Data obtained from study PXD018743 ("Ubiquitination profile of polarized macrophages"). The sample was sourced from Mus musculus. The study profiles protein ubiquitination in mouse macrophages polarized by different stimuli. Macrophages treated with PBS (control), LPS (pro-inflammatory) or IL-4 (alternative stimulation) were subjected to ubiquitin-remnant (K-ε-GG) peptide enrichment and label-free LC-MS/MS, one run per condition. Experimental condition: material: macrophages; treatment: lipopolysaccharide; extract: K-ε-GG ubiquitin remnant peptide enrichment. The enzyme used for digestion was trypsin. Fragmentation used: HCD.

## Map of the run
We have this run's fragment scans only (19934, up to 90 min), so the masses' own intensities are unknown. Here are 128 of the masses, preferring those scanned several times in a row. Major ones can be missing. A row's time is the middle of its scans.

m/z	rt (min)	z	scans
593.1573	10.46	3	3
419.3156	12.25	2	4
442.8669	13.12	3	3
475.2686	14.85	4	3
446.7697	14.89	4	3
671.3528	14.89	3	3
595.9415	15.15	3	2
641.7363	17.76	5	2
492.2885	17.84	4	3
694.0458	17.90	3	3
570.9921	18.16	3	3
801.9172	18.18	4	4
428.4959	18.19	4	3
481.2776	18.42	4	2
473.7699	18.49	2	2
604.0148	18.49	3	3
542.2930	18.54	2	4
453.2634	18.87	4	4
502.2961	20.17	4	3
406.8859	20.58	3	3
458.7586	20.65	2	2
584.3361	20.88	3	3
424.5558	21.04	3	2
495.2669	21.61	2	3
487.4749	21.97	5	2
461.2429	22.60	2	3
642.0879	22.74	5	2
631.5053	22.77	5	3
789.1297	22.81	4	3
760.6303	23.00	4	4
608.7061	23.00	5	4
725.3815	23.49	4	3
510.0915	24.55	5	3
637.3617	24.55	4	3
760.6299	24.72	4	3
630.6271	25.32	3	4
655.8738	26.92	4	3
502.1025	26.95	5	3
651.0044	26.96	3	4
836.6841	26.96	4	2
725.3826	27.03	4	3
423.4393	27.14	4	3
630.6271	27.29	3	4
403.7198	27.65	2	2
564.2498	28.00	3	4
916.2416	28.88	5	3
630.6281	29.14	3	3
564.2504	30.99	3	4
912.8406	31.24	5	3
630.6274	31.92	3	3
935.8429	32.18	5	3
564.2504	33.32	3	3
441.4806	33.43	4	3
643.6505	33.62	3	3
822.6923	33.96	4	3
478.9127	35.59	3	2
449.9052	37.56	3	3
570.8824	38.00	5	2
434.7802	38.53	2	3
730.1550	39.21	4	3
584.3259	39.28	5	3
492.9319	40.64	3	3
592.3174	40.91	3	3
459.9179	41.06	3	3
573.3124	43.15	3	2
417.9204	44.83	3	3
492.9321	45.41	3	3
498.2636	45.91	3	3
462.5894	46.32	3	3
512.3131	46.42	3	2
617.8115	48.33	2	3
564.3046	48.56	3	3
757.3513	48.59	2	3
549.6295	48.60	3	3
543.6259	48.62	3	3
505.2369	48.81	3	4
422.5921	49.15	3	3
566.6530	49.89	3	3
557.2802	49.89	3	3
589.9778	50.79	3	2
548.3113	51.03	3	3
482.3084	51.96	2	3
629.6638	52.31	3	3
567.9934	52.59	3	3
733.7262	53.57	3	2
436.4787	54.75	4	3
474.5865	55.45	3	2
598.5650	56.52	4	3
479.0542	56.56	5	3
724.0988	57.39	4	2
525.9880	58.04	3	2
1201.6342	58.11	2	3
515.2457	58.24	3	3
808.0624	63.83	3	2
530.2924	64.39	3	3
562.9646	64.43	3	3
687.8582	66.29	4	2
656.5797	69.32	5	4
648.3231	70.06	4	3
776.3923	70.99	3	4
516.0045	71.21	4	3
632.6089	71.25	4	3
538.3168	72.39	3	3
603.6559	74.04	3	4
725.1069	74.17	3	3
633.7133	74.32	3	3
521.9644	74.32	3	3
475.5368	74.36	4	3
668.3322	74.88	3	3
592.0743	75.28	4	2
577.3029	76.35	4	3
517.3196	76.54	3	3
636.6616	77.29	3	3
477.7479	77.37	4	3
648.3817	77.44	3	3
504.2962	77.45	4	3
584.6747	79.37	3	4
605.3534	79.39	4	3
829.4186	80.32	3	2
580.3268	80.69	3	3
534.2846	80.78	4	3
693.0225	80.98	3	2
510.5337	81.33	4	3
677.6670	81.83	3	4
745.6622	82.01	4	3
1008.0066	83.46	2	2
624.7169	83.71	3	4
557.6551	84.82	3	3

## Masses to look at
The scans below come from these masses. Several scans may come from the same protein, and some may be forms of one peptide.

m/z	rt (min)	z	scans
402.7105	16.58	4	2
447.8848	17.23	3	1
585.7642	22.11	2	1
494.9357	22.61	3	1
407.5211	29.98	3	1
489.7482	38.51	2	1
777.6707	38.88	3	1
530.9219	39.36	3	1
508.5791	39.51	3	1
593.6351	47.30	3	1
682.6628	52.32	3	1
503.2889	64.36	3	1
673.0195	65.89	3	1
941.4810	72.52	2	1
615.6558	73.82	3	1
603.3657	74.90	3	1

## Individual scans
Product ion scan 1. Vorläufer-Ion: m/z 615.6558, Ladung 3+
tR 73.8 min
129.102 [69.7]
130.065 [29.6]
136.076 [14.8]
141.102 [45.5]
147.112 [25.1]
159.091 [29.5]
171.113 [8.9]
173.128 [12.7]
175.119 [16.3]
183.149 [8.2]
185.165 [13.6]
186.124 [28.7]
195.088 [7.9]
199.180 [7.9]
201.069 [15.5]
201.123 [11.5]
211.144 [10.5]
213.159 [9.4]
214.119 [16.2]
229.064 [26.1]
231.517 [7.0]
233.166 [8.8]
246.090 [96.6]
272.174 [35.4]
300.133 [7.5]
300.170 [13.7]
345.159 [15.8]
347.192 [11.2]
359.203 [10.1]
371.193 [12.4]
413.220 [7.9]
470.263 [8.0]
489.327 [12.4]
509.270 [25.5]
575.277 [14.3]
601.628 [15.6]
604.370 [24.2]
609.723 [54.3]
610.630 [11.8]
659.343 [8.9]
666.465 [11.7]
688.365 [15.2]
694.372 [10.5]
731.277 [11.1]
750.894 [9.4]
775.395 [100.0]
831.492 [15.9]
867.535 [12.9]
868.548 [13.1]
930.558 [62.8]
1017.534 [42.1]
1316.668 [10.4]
First choice: MNVLADALK(+114.04)SINNAEK
Probability: 0.99
Also possible: n/a
Source protein: Small ribosomal subunit protein uS8 (Rps15a, P62245)
Fragment assignments:
  129.10 y1-H2O
  147.11 y1
  229.06 b2-NH3
  246.09 b2
  345.16 b3
  347.19 y3
  371.19 internal LADA
  509.27 y8(2+)
  575.28 y5
  688.37 y6
  694.37 y12(2+)
  750.89 y13(2+)
  775.40 y7
  1017.53 y8
  1316.67 y11

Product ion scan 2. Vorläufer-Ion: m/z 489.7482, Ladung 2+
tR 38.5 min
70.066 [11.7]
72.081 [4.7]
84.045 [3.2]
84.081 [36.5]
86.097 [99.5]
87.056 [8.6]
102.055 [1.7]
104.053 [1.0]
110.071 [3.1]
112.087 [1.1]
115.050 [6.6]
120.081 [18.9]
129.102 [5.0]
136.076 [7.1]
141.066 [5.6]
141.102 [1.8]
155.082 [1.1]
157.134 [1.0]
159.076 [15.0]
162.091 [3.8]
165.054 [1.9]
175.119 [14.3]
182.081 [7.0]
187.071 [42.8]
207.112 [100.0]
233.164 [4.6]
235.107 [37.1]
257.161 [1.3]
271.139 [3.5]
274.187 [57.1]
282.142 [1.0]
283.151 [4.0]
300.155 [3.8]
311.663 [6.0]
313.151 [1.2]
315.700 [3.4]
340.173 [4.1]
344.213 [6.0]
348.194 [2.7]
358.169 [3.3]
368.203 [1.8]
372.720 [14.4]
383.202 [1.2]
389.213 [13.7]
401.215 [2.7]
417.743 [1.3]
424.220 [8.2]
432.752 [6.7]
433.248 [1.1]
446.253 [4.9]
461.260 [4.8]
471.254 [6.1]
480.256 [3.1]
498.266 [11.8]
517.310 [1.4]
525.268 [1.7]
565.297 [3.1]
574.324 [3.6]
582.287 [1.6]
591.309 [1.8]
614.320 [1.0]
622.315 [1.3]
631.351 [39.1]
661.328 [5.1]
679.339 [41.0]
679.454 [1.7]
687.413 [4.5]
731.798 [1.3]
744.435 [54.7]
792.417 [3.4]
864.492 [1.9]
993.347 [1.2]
First choice: GELPGTK(+114.04)Y
Probability: 0.99
Also possible: n/a
Source protein: Prolyl 4-hydroxylase subunit alpha-2 (P4ha2, Q60716)
Fragment assignments:
  70.07 imm. P
  84.05 imm. E-H2O
  86.10 imm. L/I
  102.06 imm. E
  136.08 imm. Y
  159.08 a2
  182.08 y1
  187.07 b2
  282.14 b3-H2O
  300.16 b3
  340.17 y5(2+)
  383.20 internal GTK(+114.04)-H2O
  401.22 internal GTK(+114.04)
  424.22 y2
  498.27 internal PGTK(+114.04)
  525.27 y3
  582.29 y4
  661.33 y5-H2O
  679.34 y5
  792.42 y6

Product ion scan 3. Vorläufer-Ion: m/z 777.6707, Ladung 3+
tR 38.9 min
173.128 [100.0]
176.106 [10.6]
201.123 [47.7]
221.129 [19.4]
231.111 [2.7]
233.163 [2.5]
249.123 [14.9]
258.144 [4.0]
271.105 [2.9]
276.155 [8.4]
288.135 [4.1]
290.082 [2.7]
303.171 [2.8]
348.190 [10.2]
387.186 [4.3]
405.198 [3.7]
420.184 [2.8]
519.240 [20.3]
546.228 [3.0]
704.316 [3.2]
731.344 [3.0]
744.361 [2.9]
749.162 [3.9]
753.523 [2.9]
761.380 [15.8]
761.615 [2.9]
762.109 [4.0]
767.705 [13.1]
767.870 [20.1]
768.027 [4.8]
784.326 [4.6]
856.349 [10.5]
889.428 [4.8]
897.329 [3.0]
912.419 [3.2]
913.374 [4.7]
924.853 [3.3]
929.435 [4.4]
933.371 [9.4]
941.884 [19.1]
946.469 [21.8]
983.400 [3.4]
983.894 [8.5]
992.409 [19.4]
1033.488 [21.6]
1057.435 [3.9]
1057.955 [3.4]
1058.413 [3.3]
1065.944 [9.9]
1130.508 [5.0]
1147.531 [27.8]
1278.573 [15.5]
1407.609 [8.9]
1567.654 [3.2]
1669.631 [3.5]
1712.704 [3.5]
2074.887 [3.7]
First choice: SLFTGNGSC(+57.02)EMNSGQK(+114.04)NEEK
Probability: 0.99
Also possible: n/a
Source protein: Paired amphipathic helix protein Sin3b (Sin3b, Q62141)
Fragment assignments:
  173.13 a2
  201.12 b2
  221.13 internal FT-CO
  231.11 internal FT-H2O
  249.12 internal FT
  258.14 y2-H2O
  276.16 y2
  290.08 internal C(+57.02)E
  348.19 b3
  387.19 y3-H2O
  405.20 y3
  519.24 y4
  704.32 y11(2+)
  761.38 y5
  784.33 y12(2+)
  856.35 y14(2+)
  889.43 y6
  913.37 y15(2+)
  929.44 y7-NH3
  933.37 y16-NH3(2+)
  941.88 y16(2+)
  983.40 y17-H2O(2+)
  983.89 y17-NH3(2+)
  992.41 y17(2+)
  1033.49 y8
  1057.44 y18-NH3(2+)
  1065.94 y18(2+)
  1130.51 y9-NH3
  1147.53 y9
  1278.57 y10
  1407.61 y11
  1567.65 y12

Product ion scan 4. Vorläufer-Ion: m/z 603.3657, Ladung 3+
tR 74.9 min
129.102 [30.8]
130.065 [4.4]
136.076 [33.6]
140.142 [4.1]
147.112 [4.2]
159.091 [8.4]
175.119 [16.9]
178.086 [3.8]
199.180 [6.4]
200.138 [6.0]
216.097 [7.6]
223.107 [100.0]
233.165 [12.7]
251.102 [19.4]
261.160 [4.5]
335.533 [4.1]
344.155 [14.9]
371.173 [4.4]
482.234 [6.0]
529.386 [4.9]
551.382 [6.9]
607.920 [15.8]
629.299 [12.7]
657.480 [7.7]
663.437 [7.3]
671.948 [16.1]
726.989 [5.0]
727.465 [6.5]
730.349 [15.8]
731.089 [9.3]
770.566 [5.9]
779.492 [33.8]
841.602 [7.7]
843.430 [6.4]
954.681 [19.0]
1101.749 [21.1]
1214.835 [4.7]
First choice: SYSQQLFLALKLLKR
Probability: 0.99
Also possible: n/a
Source protein: Serine/threonine-protein kinase PRP4 homolog (Prp4k, Q61136)
Fragment assignments:
  136.08 imm. Y
  175.12 y1
  200.14 y3-NH3(2+)
  216.10 internal SQ
  223.11 a2
  233.17 internal LF-CO
  251.10 b2
  261.16 internal LF
  344.16 internal SQQ
  529.39 y4
  551.38 y9(2+)
  607.92 y10(2+)
  657.48 y5
  663.44 y11-NH3(2+)
  671.95 y11(2+)
  727.47 y12-NH3(2+)
  770.57 y6
  779.49 y13(2+)
  841.60 y7
  954.68 y8
  1101.75 y9
  1214.84 y10
Probable co-eluting peptide: C(+57.02)PLLKPWALTFSYGR/3 at m/z 603.65, with b3 371.17, y4 482.23, y6 730.35, y7 843.43

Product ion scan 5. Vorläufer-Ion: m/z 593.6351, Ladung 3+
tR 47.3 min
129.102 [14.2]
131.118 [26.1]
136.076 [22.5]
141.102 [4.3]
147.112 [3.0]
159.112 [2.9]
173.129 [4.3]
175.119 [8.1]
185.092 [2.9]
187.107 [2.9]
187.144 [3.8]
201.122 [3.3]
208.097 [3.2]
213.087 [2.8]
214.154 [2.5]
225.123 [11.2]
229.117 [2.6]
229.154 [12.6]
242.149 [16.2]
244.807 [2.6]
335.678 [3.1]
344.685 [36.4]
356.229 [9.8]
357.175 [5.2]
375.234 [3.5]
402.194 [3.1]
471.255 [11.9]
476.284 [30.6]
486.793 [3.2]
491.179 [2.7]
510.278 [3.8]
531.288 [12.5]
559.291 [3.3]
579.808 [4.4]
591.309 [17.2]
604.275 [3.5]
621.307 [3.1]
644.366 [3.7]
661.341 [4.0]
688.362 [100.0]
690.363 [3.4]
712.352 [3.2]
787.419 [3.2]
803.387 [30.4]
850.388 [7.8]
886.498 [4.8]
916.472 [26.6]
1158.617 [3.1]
First choice: LQDTYK(+114.04)LDPDTISR
Probability: 0.99
Also possible: n/a
Source protein: Prolyl 4-hydroxylase subunit alpha-2 (P4ha2, Q60716)
Fragment assignments:
  136.08 imm. Y
  173.13 internal IS-CO
  175.12 y1
  185.09 internal DP-CO
  201.12 internal IS
  213.09 internal DP
  214.15 a2
  225.12 b2-NH3
  229.12 internal LD
  242.15 b2
  335.68 y6-H2O(2+)
  344.69 y6(2+)
  356.23 internal K(+114.04)L
  357.18 b3
  375.23 y3
  402.19 y7(2+)
  471.26 internal K(+114.04)LD
  476.28 y4
  579.81 y9(2+)
  591.31 y5
  661.34 y10(2+)
  688.36 y6
  803.39 y7
  916.47 y8
  1158.62 y9

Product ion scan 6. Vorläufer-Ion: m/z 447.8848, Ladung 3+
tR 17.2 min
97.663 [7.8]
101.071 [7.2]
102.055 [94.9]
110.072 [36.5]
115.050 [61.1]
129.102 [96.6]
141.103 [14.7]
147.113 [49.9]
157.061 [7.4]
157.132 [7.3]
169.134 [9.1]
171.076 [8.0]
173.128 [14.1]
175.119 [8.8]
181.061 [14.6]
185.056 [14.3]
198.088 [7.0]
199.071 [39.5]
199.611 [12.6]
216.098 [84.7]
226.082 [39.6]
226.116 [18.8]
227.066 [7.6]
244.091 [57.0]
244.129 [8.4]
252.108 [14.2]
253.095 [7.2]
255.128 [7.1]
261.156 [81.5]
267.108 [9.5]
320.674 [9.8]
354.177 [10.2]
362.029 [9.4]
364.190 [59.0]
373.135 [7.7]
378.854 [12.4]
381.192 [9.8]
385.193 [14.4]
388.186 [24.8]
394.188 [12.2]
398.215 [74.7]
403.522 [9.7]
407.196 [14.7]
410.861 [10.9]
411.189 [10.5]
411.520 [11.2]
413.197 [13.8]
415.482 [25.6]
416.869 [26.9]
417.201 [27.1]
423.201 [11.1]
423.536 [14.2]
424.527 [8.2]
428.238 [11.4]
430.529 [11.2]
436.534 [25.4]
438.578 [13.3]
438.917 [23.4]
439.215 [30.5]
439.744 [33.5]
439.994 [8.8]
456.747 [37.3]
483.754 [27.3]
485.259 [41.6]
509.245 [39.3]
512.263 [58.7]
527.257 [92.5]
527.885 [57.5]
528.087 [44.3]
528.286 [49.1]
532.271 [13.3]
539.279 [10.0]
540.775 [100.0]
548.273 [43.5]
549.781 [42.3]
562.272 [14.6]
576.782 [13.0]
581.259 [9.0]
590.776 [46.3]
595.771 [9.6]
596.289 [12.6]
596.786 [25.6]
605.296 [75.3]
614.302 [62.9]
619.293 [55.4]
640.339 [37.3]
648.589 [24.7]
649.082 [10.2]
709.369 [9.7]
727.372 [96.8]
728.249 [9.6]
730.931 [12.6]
First choice: NEEK(+114.04)SLEHNK
Probability: 0.99
Also possible: n/a
Source protein: Paired amphipathic helix protein Sin3b (Sin3b, Q62141)
Fragment assignments:
  102.06 imm. E
  110.07 imm. H
  129.10 y1-H2O
  147.11 y1
  199.61 y3(2+)
  216.10 a2
  226.08 b2-H2O
  227.07 b2-NH3
  244.09 b2
  244.13 y2-NH3
  252.11 internal HN
  255.13 y4-H2O(2+)
  261.16 y2
  267.11 internal EH
  320.67 y5(2+)
  364.19 y6(2+)
  373.14 b3
  381.19 y3-NH3
  398.22 y3
  485.26 y7(2+)
  509.25 y4-H2O
  527.26 y4
  540.78 y8-H2O(2+)
  549.78 y8(2+)
  605.30 y9-H2O(2+)
  614.30 y9(2+)
  640.34 y5
  709.37 y6-H2O
  727.37 y6

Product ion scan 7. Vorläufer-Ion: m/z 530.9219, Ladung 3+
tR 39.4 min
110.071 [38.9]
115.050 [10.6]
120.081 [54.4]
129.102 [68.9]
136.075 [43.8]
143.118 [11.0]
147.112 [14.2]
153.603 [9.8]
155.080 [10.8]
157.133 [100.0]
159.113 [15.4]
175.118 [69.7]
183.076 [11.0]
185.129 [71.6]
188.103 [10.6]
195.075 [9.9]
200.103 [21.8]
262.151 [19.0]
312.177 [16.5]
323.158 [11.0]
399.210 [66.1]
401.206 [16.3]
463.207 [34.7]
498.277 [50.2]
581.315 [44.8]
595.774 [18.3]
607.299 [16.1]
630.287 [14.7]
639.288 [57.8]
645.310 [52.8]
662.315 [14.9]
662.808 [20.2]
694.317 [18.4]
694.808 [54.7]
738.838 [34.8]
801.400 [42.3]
First choice: unknown

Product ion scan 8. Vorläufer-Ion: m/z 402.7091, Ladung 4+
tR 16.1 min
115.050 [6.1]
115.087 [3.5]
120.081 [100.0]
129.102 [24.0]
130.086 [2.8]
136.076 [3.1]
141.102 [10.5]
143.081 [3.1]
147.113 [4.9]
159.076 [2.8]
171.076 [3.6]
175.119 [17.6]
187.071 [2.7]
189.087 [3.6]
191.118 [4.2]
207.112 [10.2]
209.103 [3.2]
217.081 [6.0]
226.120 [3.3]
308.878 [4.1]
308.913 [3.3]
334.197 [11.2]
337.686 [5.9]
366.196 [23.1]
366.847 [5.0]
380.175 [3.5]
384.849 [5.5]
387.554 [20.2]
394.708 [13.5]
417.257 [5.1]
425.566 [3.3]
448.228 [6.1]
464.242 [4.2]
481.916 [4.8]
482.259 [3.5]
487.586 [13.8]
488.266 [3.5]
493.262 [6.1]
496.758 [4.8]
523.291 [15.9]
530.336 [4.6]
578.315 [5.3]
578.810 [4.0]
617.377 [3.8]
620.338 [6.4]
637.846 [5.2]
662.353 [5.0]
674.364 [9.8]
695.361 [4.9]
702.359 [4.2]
First choice: FADTQKDKEQK(+114.04)R
Probability: 0.98
Also possible: n/a
Source protein: CUGBP Elav-like family member 1 (Celf1, P28659)
Fragment assignments:
  120.08 imm. F
  159.08 internal AD-CO
  175.12 y1
  187.07 internal AD
  189.09 internal DT-CO
  191.12 a2
  217.08 internal DT
  337.69 y4(2+)
  417.26 y2
  425.57 y9(3+)
  487.59 y11(3+)
  523.29 y7(2+)
  578.32 y8-H2O(2+)
  578.81 y8-NH3(2+)
  637.85 y9(2+)
  674.36 y4
  695.36 y10(2+)

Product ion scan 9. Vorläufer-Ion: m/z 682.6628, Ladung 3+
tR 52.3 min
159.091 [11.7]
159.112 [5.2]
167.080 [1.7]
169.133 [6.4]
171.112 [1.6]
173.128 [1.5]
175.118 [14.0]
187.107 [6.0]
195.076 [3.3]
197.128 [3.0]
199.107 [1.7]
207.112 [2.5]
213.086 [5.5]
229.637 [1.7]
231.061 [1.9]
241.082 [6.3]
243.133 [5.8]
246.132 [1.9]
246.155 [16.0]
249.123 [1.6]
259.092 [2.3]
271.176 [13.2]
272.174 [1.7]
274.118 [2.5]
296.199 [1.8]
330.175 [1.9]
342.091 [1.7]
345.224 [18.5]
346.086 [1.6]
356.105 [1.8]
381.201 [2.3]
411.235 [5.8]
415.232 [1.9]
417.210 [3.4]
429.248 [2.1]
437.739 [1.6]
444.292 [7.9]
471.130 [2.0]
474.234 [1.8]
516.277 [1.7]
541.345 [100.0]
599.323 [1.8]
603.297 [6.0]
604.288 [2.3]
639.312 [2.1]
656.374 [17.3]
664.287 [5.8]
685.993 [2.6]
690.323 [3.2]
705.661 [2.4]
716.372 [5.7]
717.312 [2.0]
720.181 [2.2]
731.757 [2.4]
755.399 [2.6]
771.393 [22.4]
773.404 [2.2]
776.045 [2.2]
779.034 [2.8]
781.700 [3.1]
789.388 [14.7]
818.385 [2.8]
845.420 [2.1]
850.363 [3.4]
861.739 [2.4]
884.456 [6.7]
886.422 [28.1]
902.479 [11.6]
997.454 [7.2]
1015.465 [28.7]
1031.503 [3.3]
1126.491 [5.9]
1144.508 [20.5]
First choice: VSK(+114.04)SSWLEEDDDPVVAR
Probability: 0.99
Also possible: n/a
Source protein: Prolyl 4-hydroxylase subunit alpha-2 (P4ha2, Q60716)
Fragment assignments:
  159.09 imm. W
  159.11 a2
  169.13 internal PV-CO
  171.11 internal VA
  175.12 y1
  187.11 b2
  197.13 internal PV
  213.09 internal DP
  231.06 internal DD
  241.08 internal EE-H2O
  243.13 internal LE
  246.16 y2
  259.09 internal EE
  271.18 y5(2+)
  274.12 internal SW
  296.20 internal PVV
  330.18 internal SK(+114.04)
  345.22 y3
  346.09 internal DDD
  411.24 b3-H2O
  417.21 internal SK(+114.04)S
  429.25 b3
  444.29 y4
  474.23 internal SSWL
  516.28 b4
  541.35 y5
  656.37 y6
  771.39 y7
  789.39 b6
  884.46 b7-H2O
  886.42 y8
  902.48 b7
  997.45 y9-H2O
  1015.47 y9
  1031.50 b8
  1126.49 y10-H2O
  1144.51 y10

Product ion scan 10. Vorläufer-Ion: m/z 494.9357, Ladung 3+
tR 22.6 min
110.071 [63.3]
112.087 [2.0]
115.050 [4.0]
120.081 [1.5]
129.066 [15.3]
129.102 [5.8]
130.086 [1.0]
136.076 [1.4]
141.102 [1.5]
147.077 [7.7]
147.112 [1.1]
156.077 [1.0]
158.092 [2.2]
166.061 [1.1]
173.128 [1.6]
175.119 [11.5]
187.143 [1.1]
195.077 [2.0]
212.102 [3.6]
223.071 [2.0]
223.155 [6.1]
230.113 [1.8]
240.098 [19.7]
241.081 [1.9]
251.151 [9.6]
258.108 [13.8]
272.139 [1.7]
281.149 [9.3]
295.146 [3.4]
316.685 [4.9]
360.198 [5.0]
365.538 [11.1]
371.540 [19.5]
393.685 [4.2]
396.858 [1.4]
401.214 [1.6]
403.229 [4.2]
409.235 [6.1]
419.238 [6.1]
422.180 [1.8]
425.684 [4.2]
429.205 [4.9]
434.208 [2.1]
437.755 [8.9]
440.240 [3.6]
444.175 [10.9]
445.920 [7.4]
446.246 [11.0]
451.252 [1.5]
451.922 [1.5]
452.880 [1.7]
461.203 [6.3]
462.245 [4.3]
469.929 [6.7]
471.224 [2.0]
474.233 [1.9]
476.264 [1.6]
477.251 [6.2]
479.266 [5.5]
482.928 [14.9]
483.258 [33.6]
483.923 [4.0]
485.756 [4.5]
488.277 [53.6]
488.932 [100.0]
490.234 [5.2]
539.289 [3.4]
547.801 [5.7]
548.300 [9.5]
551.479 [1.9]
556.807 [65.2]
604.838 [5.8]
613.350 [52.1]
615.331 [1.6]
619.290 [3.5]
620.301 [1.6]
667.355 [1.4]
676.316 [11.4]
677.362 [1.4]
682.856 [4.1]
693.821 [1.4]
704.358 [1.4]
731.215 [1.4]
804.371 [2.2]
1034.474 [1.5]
First choice: EQLHTK(+114.04)GRPFR
Probability: 0.99
Also possible: n/a
Source protein: Paired amphipathic helix protein Sin3b (Sin3b, Q62141)
Fragment assignments:
  110.07 imm. H
  112.09 imm. R-NH3
  120.08 imm. F
  158.09 y1-NH3
  175.12 y1
  223.16 internal LH-CO
  230.11 a2
  240.10 b2-H2O
  241.08 b2-NH3
  251.15 internal LH
  258.11 b2
  316.69 y5(2+)
  371.54 y8(3+)
  401.21 internal TK(+114.04)G
  409.24 y9(3+)
  419.24 y3
  437.76 y6(2+)
  451.92 y10(3+)
  488.28 y7(2+)
  488.93 p-H2O(3+)
  547.80 y8-H2O(2+)
  556.81 y8(2+)
  604.84 y9-NH3(2+)
  613.35 y9(2+)
  615.33 y5-NH3

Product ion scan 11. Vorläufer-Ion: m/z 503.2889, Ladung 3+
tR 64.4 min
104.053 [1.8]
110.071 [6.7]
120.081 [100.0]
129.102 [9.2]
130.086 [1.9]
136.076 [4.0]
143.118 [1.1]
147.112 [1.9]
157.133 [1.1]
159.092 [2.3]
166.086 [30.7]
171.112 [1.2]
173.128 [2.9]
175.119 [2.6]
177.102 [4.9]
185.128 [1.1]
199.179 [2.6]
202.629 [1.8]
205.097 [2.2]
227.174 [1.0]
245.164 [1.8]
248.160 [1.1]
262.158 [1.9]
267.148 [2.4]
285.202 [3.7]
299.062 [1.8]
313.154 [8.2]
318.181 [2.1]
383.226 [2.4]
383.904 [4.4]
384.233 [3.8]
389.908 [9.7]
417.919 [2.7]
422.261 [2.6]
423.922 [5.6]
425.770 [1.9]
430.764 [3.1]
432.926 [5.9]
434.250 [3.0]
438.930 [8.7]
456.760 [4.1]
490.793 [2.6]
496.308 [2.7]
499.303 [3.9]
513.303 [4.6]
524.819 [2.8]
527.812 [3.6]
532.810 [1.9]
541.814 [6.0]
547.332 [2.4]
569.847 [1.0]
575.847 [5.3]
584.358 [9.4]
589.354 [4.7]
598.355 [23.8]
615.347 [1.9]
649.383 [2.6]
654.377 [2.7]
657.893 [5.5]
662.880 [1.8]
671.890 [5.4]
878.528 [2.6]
First choice: RKHTGGKILGFFF
Probability: 0.99
Also possible: n/a
Source protein: Small ribosomal subunit protein uS8 (Rps15a, P62245)
Fragment assignments:
  110.07 imm. H
  120.08 imm. F
  143.12 internal LG-CO
  166.09 y1
  171.11 internal LG
  177.10 internal GF-CO
  199.18 internal IL-CO
  202.63 b3-H2O(2+)
  205.10 internal GF
  227.17 internal IL
  262.16 b4(2+)
  285.20 b2
  313.15 y2
  318.18 internal LGF
  383.23 b7(2+)
  422.26 b3
  430.76 b8-H2O(2+)
  496.31 b9(2+)
  524.82 b10(2+)
  589.35 b11-H2O(2+)
  598.36 b11(2+)
  662.88 b12-H2O(2+)
  671.89 b12(2+)
  878.53 b8

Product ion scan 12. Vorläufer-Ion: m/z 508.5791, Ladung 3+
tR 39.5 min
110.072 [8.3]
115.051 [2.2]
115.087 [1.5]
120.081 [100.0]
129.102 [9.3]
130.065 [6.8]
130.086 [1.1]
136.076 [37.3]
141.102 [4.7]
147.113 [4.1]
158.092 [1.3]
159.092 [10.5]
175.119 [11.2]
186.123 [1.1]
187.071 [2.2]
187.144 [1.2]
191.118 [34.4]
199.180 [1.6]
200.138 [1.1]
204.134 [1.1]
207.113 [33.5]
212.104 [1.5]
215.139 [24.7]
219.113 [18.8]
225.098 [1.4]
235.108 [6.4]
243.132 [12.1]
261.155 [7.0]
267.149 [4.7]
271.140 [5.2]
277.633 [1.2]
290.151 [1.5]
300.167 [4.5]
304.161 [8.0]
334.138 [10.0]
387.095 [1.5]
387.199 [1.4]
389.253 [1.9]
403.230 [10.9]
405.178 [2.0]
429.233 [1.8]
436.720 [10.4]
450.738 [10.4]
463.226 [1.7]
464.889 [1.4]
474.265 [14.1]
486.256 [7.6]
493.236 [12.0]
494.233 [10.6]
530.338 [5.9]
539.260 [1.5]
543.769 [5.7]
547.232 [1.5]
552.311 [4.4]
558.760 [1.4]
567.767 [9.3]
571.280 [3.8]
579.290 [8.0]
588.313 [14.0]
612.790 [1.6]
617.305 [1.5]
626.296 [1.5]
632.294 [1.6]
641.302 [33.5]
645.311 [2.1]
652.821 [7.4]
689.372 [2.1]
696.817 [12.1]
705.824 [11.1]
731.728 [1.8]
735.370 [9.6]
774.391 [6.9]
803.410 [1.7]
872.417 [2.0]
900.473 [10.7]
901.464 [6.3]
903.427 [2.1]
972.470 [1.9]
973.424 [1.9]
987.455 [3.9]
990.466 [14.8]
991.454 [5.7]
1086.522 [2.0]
First choice: LEFFDHK(+114.04)GSSSR
Probability: 0.99
Also possible: n/a
Source protein: Docking protein 1 (Dok1, P97465)
Fragment assignments:
  110.07 imm. H
  120.08 imm. F
  158.09 y1-NH3
  175.12 y1
  215.14 a2
  243.13 b2
  300.17 internal K(+114.04)G
  387.20 internal K(+114.04)GS
  436.72 y7(2+)
  493.24 y5
  494.23 y8(2+)
  547.23 internal FFDH
  558.76 y9-H2O(2+)
  567.77 y9(2+)
  632.29 y10-H2O(2+)
  641.30 y10(2+)
  696.82 y11-H2O(2+)
  705.82 y11(2+)
  735.37 y6
  987.46 y8

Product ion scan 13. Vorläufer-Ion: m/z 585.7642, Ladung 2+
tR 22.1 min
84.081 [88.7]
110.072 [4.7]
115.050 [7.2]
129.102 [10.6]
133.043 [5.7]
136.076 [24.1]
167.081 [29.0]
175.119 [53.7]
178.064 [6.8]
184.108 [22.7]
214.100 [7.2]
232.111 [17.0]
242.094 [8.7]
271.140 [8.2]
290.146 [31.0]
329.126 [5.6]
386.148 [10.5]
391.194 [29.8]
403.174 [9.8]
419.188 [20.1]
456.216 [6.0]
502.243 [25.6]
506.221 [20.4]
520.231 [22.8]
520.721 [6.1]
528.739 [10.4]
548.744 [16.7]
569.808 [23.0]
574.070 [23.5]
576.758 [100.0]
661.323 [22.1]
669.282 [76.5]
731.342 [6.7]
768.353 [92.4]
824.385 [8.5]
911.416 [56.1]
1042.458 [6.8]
First choice: QMSYK(+114.04)EDR
Probability: 0.99
Also possible: n/a
Source protein: Paired amphipathic helix protein Sin3b (Sin3b, Q62141)
Fragment assignments:
  136.08 imm. Y
  175.12 y1
  232.11 a2
  242.09 b2-H2O
  290.15 y2
  329.13 b3-H2O
  419.19 y3
  456.22 y6(2+)
  576.76 p-H2O(2+)
  661.32 y4
  824.39 y5
  911.42 y6
  1042.46 y7

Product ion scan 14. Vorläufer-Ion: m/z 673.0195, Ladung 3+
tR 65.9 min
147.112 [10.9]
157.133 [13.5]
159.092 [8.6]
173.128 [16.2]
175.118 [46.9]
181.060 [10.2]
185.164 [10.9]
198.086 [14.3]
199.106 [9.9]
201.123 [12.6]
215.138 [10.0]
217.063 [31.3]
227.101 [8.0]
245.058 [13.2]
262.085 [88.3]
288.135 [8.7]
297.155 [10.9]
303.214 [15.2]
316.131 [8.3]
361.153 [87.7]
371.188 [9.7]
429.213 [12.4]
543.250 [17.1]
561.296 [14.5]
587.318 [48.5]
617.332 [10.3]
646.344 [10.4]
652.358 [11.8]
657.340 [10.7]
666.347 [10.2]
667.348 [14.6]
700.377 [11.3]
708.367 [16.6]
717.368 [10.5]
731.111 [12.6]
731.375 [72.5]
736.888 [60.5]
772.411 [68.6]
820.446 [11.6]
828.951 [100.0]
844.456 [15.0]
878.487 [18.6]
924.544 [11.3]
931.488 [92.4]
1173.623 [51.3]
First choice: M(+15.99)NVLADALK(+114.04)SINNAEKR
Probability: 0.99
Also possible: n/a
Source protein: Small ribosomal subunit protein uS8 (Rps15a, P62245)
Fragment assignments:
  173.13 internal SI-CO
  175.12 y1
  198.09 b2-CH4SO
  201.12 internal SI
  245.06 b2-NH3
  262.09 b2
  297.16 b3-CH4SO
  303.21 y2
  361.15 b3
  371.19 internal LADA
  587.32 y9(2+)
  617.33 y5
  667.35 p-NH3(3+)
  731.38 y6
  736.89 y12(2+)
  772.41 y13(2+)
  820.45 y14-NH3(2+)
  828.95 y14(2+)
  844.46 y7
  878.49 y15(2+)
  931.49 y8
  1173.62 y9

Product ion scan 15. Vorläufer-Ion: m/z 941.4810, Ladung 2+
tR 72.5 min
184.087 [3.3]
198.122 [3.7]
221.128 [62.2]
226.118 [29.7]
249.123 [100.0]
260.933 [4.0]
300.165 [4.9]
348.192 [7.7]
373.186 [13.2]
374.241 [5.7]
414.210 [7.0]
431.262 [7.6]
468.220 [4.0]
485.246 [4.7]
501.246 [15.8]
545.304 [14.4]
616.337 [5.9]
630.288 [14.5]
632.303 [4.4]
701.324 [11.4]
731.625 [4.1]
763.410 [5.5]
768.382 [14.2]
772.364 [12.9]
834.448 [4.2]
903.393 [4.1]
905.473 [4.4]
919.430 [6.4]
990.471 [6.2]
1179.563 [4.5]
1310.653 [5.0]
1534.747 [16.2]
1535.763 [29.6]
First choice: TFVPQFQEAAFANGK(+114.04)L
Probability: 0.99
Also possible: n/a
Source protein: BRISC and BRCA1-A complex member 2 (Babam2, Q8K3W0)
Fragment assignments:
  198.12 internal PQ-CO
  221.13 a2
  226.12 internal PQ
  249.12 b2
  300.17 internal GK(+114.04)
  348.19 b3
  373.19 internal PQF
  374.24 y2
  414.21 internal NGK(+114.04)
  431.26 y3
  485.25 internal ANGK(+114.04)
  501.25 internal PQFQ
  545.30 y4
  616.34 y5
  630.29 internal PQFQE
  701.32 internal PQFQEA
  763.41 y6
  834.45 y7
  905.47 y8

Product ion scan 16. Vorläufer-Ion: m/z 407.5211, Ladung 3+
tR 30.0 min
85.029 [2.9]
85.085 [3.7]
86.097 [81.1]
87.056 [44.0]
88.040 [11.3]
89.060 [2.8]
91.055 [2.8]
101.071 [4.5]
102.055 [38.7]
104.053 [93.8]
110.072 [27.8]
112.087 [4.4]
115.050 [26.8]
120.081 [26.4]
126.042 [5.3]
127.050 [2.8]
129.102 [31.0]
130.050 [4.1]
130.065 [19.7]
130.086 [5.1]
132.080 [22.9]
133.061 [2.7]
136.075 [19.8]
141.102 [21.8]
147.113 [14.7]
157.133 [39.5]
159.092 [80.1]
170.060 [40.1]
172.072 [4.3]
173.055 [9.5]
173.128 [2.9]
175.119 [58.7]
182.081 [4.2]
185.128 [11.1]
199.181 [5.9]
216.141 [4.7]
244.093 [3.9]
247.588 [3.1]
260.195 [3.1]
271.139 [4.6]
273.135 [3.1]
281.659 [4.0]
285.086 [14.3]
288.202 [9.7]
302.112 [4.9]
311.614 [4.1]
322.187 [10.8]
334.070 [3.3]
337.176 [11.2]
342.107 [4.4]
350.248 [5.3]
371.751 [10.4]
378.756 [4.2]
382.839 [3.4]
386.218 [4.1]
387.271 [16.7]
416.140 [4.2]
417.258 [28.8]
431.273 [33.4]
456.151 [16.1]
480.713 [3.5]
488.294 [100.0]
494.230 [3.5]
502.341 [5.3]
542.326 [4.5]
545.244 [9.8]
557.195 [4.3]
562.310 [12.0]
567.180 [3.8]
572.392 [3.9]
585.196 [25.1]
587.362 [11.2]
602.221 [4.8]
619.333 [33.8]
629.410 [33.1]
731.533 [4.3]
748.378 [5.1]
First choice: WDGNEMAK(+114.04)R
Probability: 0.99
Also possible: n/a
Source protein: BRISC and BRCA1-A complex member 2 (Babam2, Q8K3W0)
Fragment assignments:
  87.06 imm. N
  88.04 imm. D
  102.06 imm. E
  104.05 imm. M
  112.09 imm. R-NH3
  159.09 imm. W
  175.12 y1
  302.11 b2
  416.14 internal DGNE
  417.26 y2
  456.15 b4-NH3
  488.29 y3
  585.20 b5-NH3
  602.22 b5
  619.33 y4
  748.38 y5

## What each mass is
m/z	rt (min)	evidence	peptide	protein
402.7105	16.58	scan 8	FADTQKDKEQK(+114.04)R	Celf1
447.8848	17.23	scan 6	NEEK(+114.04)SLEHNK	Sin3b
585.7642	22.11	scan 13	QMSYK(+114.04)EDR	Sin3b
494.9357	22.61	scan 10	EQLHTK(+114.04)GRPFR	Sin3b
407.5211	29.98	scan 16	WDGNEMAK(+114.04)R	Babam2
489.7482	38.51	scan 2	GELPGTK(+114.04)Y	P4ha2
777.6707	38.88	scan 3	SLFTGNGSC(+57.02)EMNSGQK(+114.04)NEEK	Sin3b
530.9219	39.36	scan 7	unlabelled	-
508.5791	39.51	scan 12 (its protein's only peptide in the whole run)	LEFFDHK(+114.04)GSSSR	Dok1 (rests on one peptide)
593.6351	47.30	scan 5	LQDTYK(+114.04)LDPDTISR	P4ha2
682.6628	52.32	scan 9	VSK(+114.04)SSWLEEDDDPVVAR	P4ha2
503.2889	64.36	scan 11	RKHTGGKILGFFF	Rps15a
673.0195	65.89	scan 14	M(+15.99)NVLADALK(+114.04)SINNAEKR	Rps15a
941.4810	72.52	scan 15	TFVPQFQEAAFANGK(+114.04)L	Babam2
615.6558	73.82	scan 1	MNVLADALK(+114.04)SINNAEK	Rps15a
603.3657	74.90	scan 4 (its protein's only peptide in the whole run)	SYSQQLFLALKLLKR	Prp4k (rests on one peptide)

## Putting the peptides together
- Scans 1, 11 and 14: 3 peptides of Small ribosomal subunit protein uS8 (Rps15a, P62245). These scans cover residues 4-20 and 118-130 of its 130 residues.
- Scans 2, 5 and 9: 3 peptides of Prolyl 4-hydroxylase subunit alpha-2 (P4ha2, Q60716). These scans cover residues 141-162 and 383-399 of its 537 residues.
- Scans 3, 6, 10 and 13: 4 peptides of Paired amphipathic helix protein Sin3b (Sin3b, Q62141). These scans cover residues 135-142, 188-198 and 233-258 of its 1098 residues.
- Scans 15 and 16: 2 peptides of BRISC and BRCA1-A complex member 2 (Babam2, Q8K3W0). These scans cover residues 353-361 and 368-383 of its 383 residues.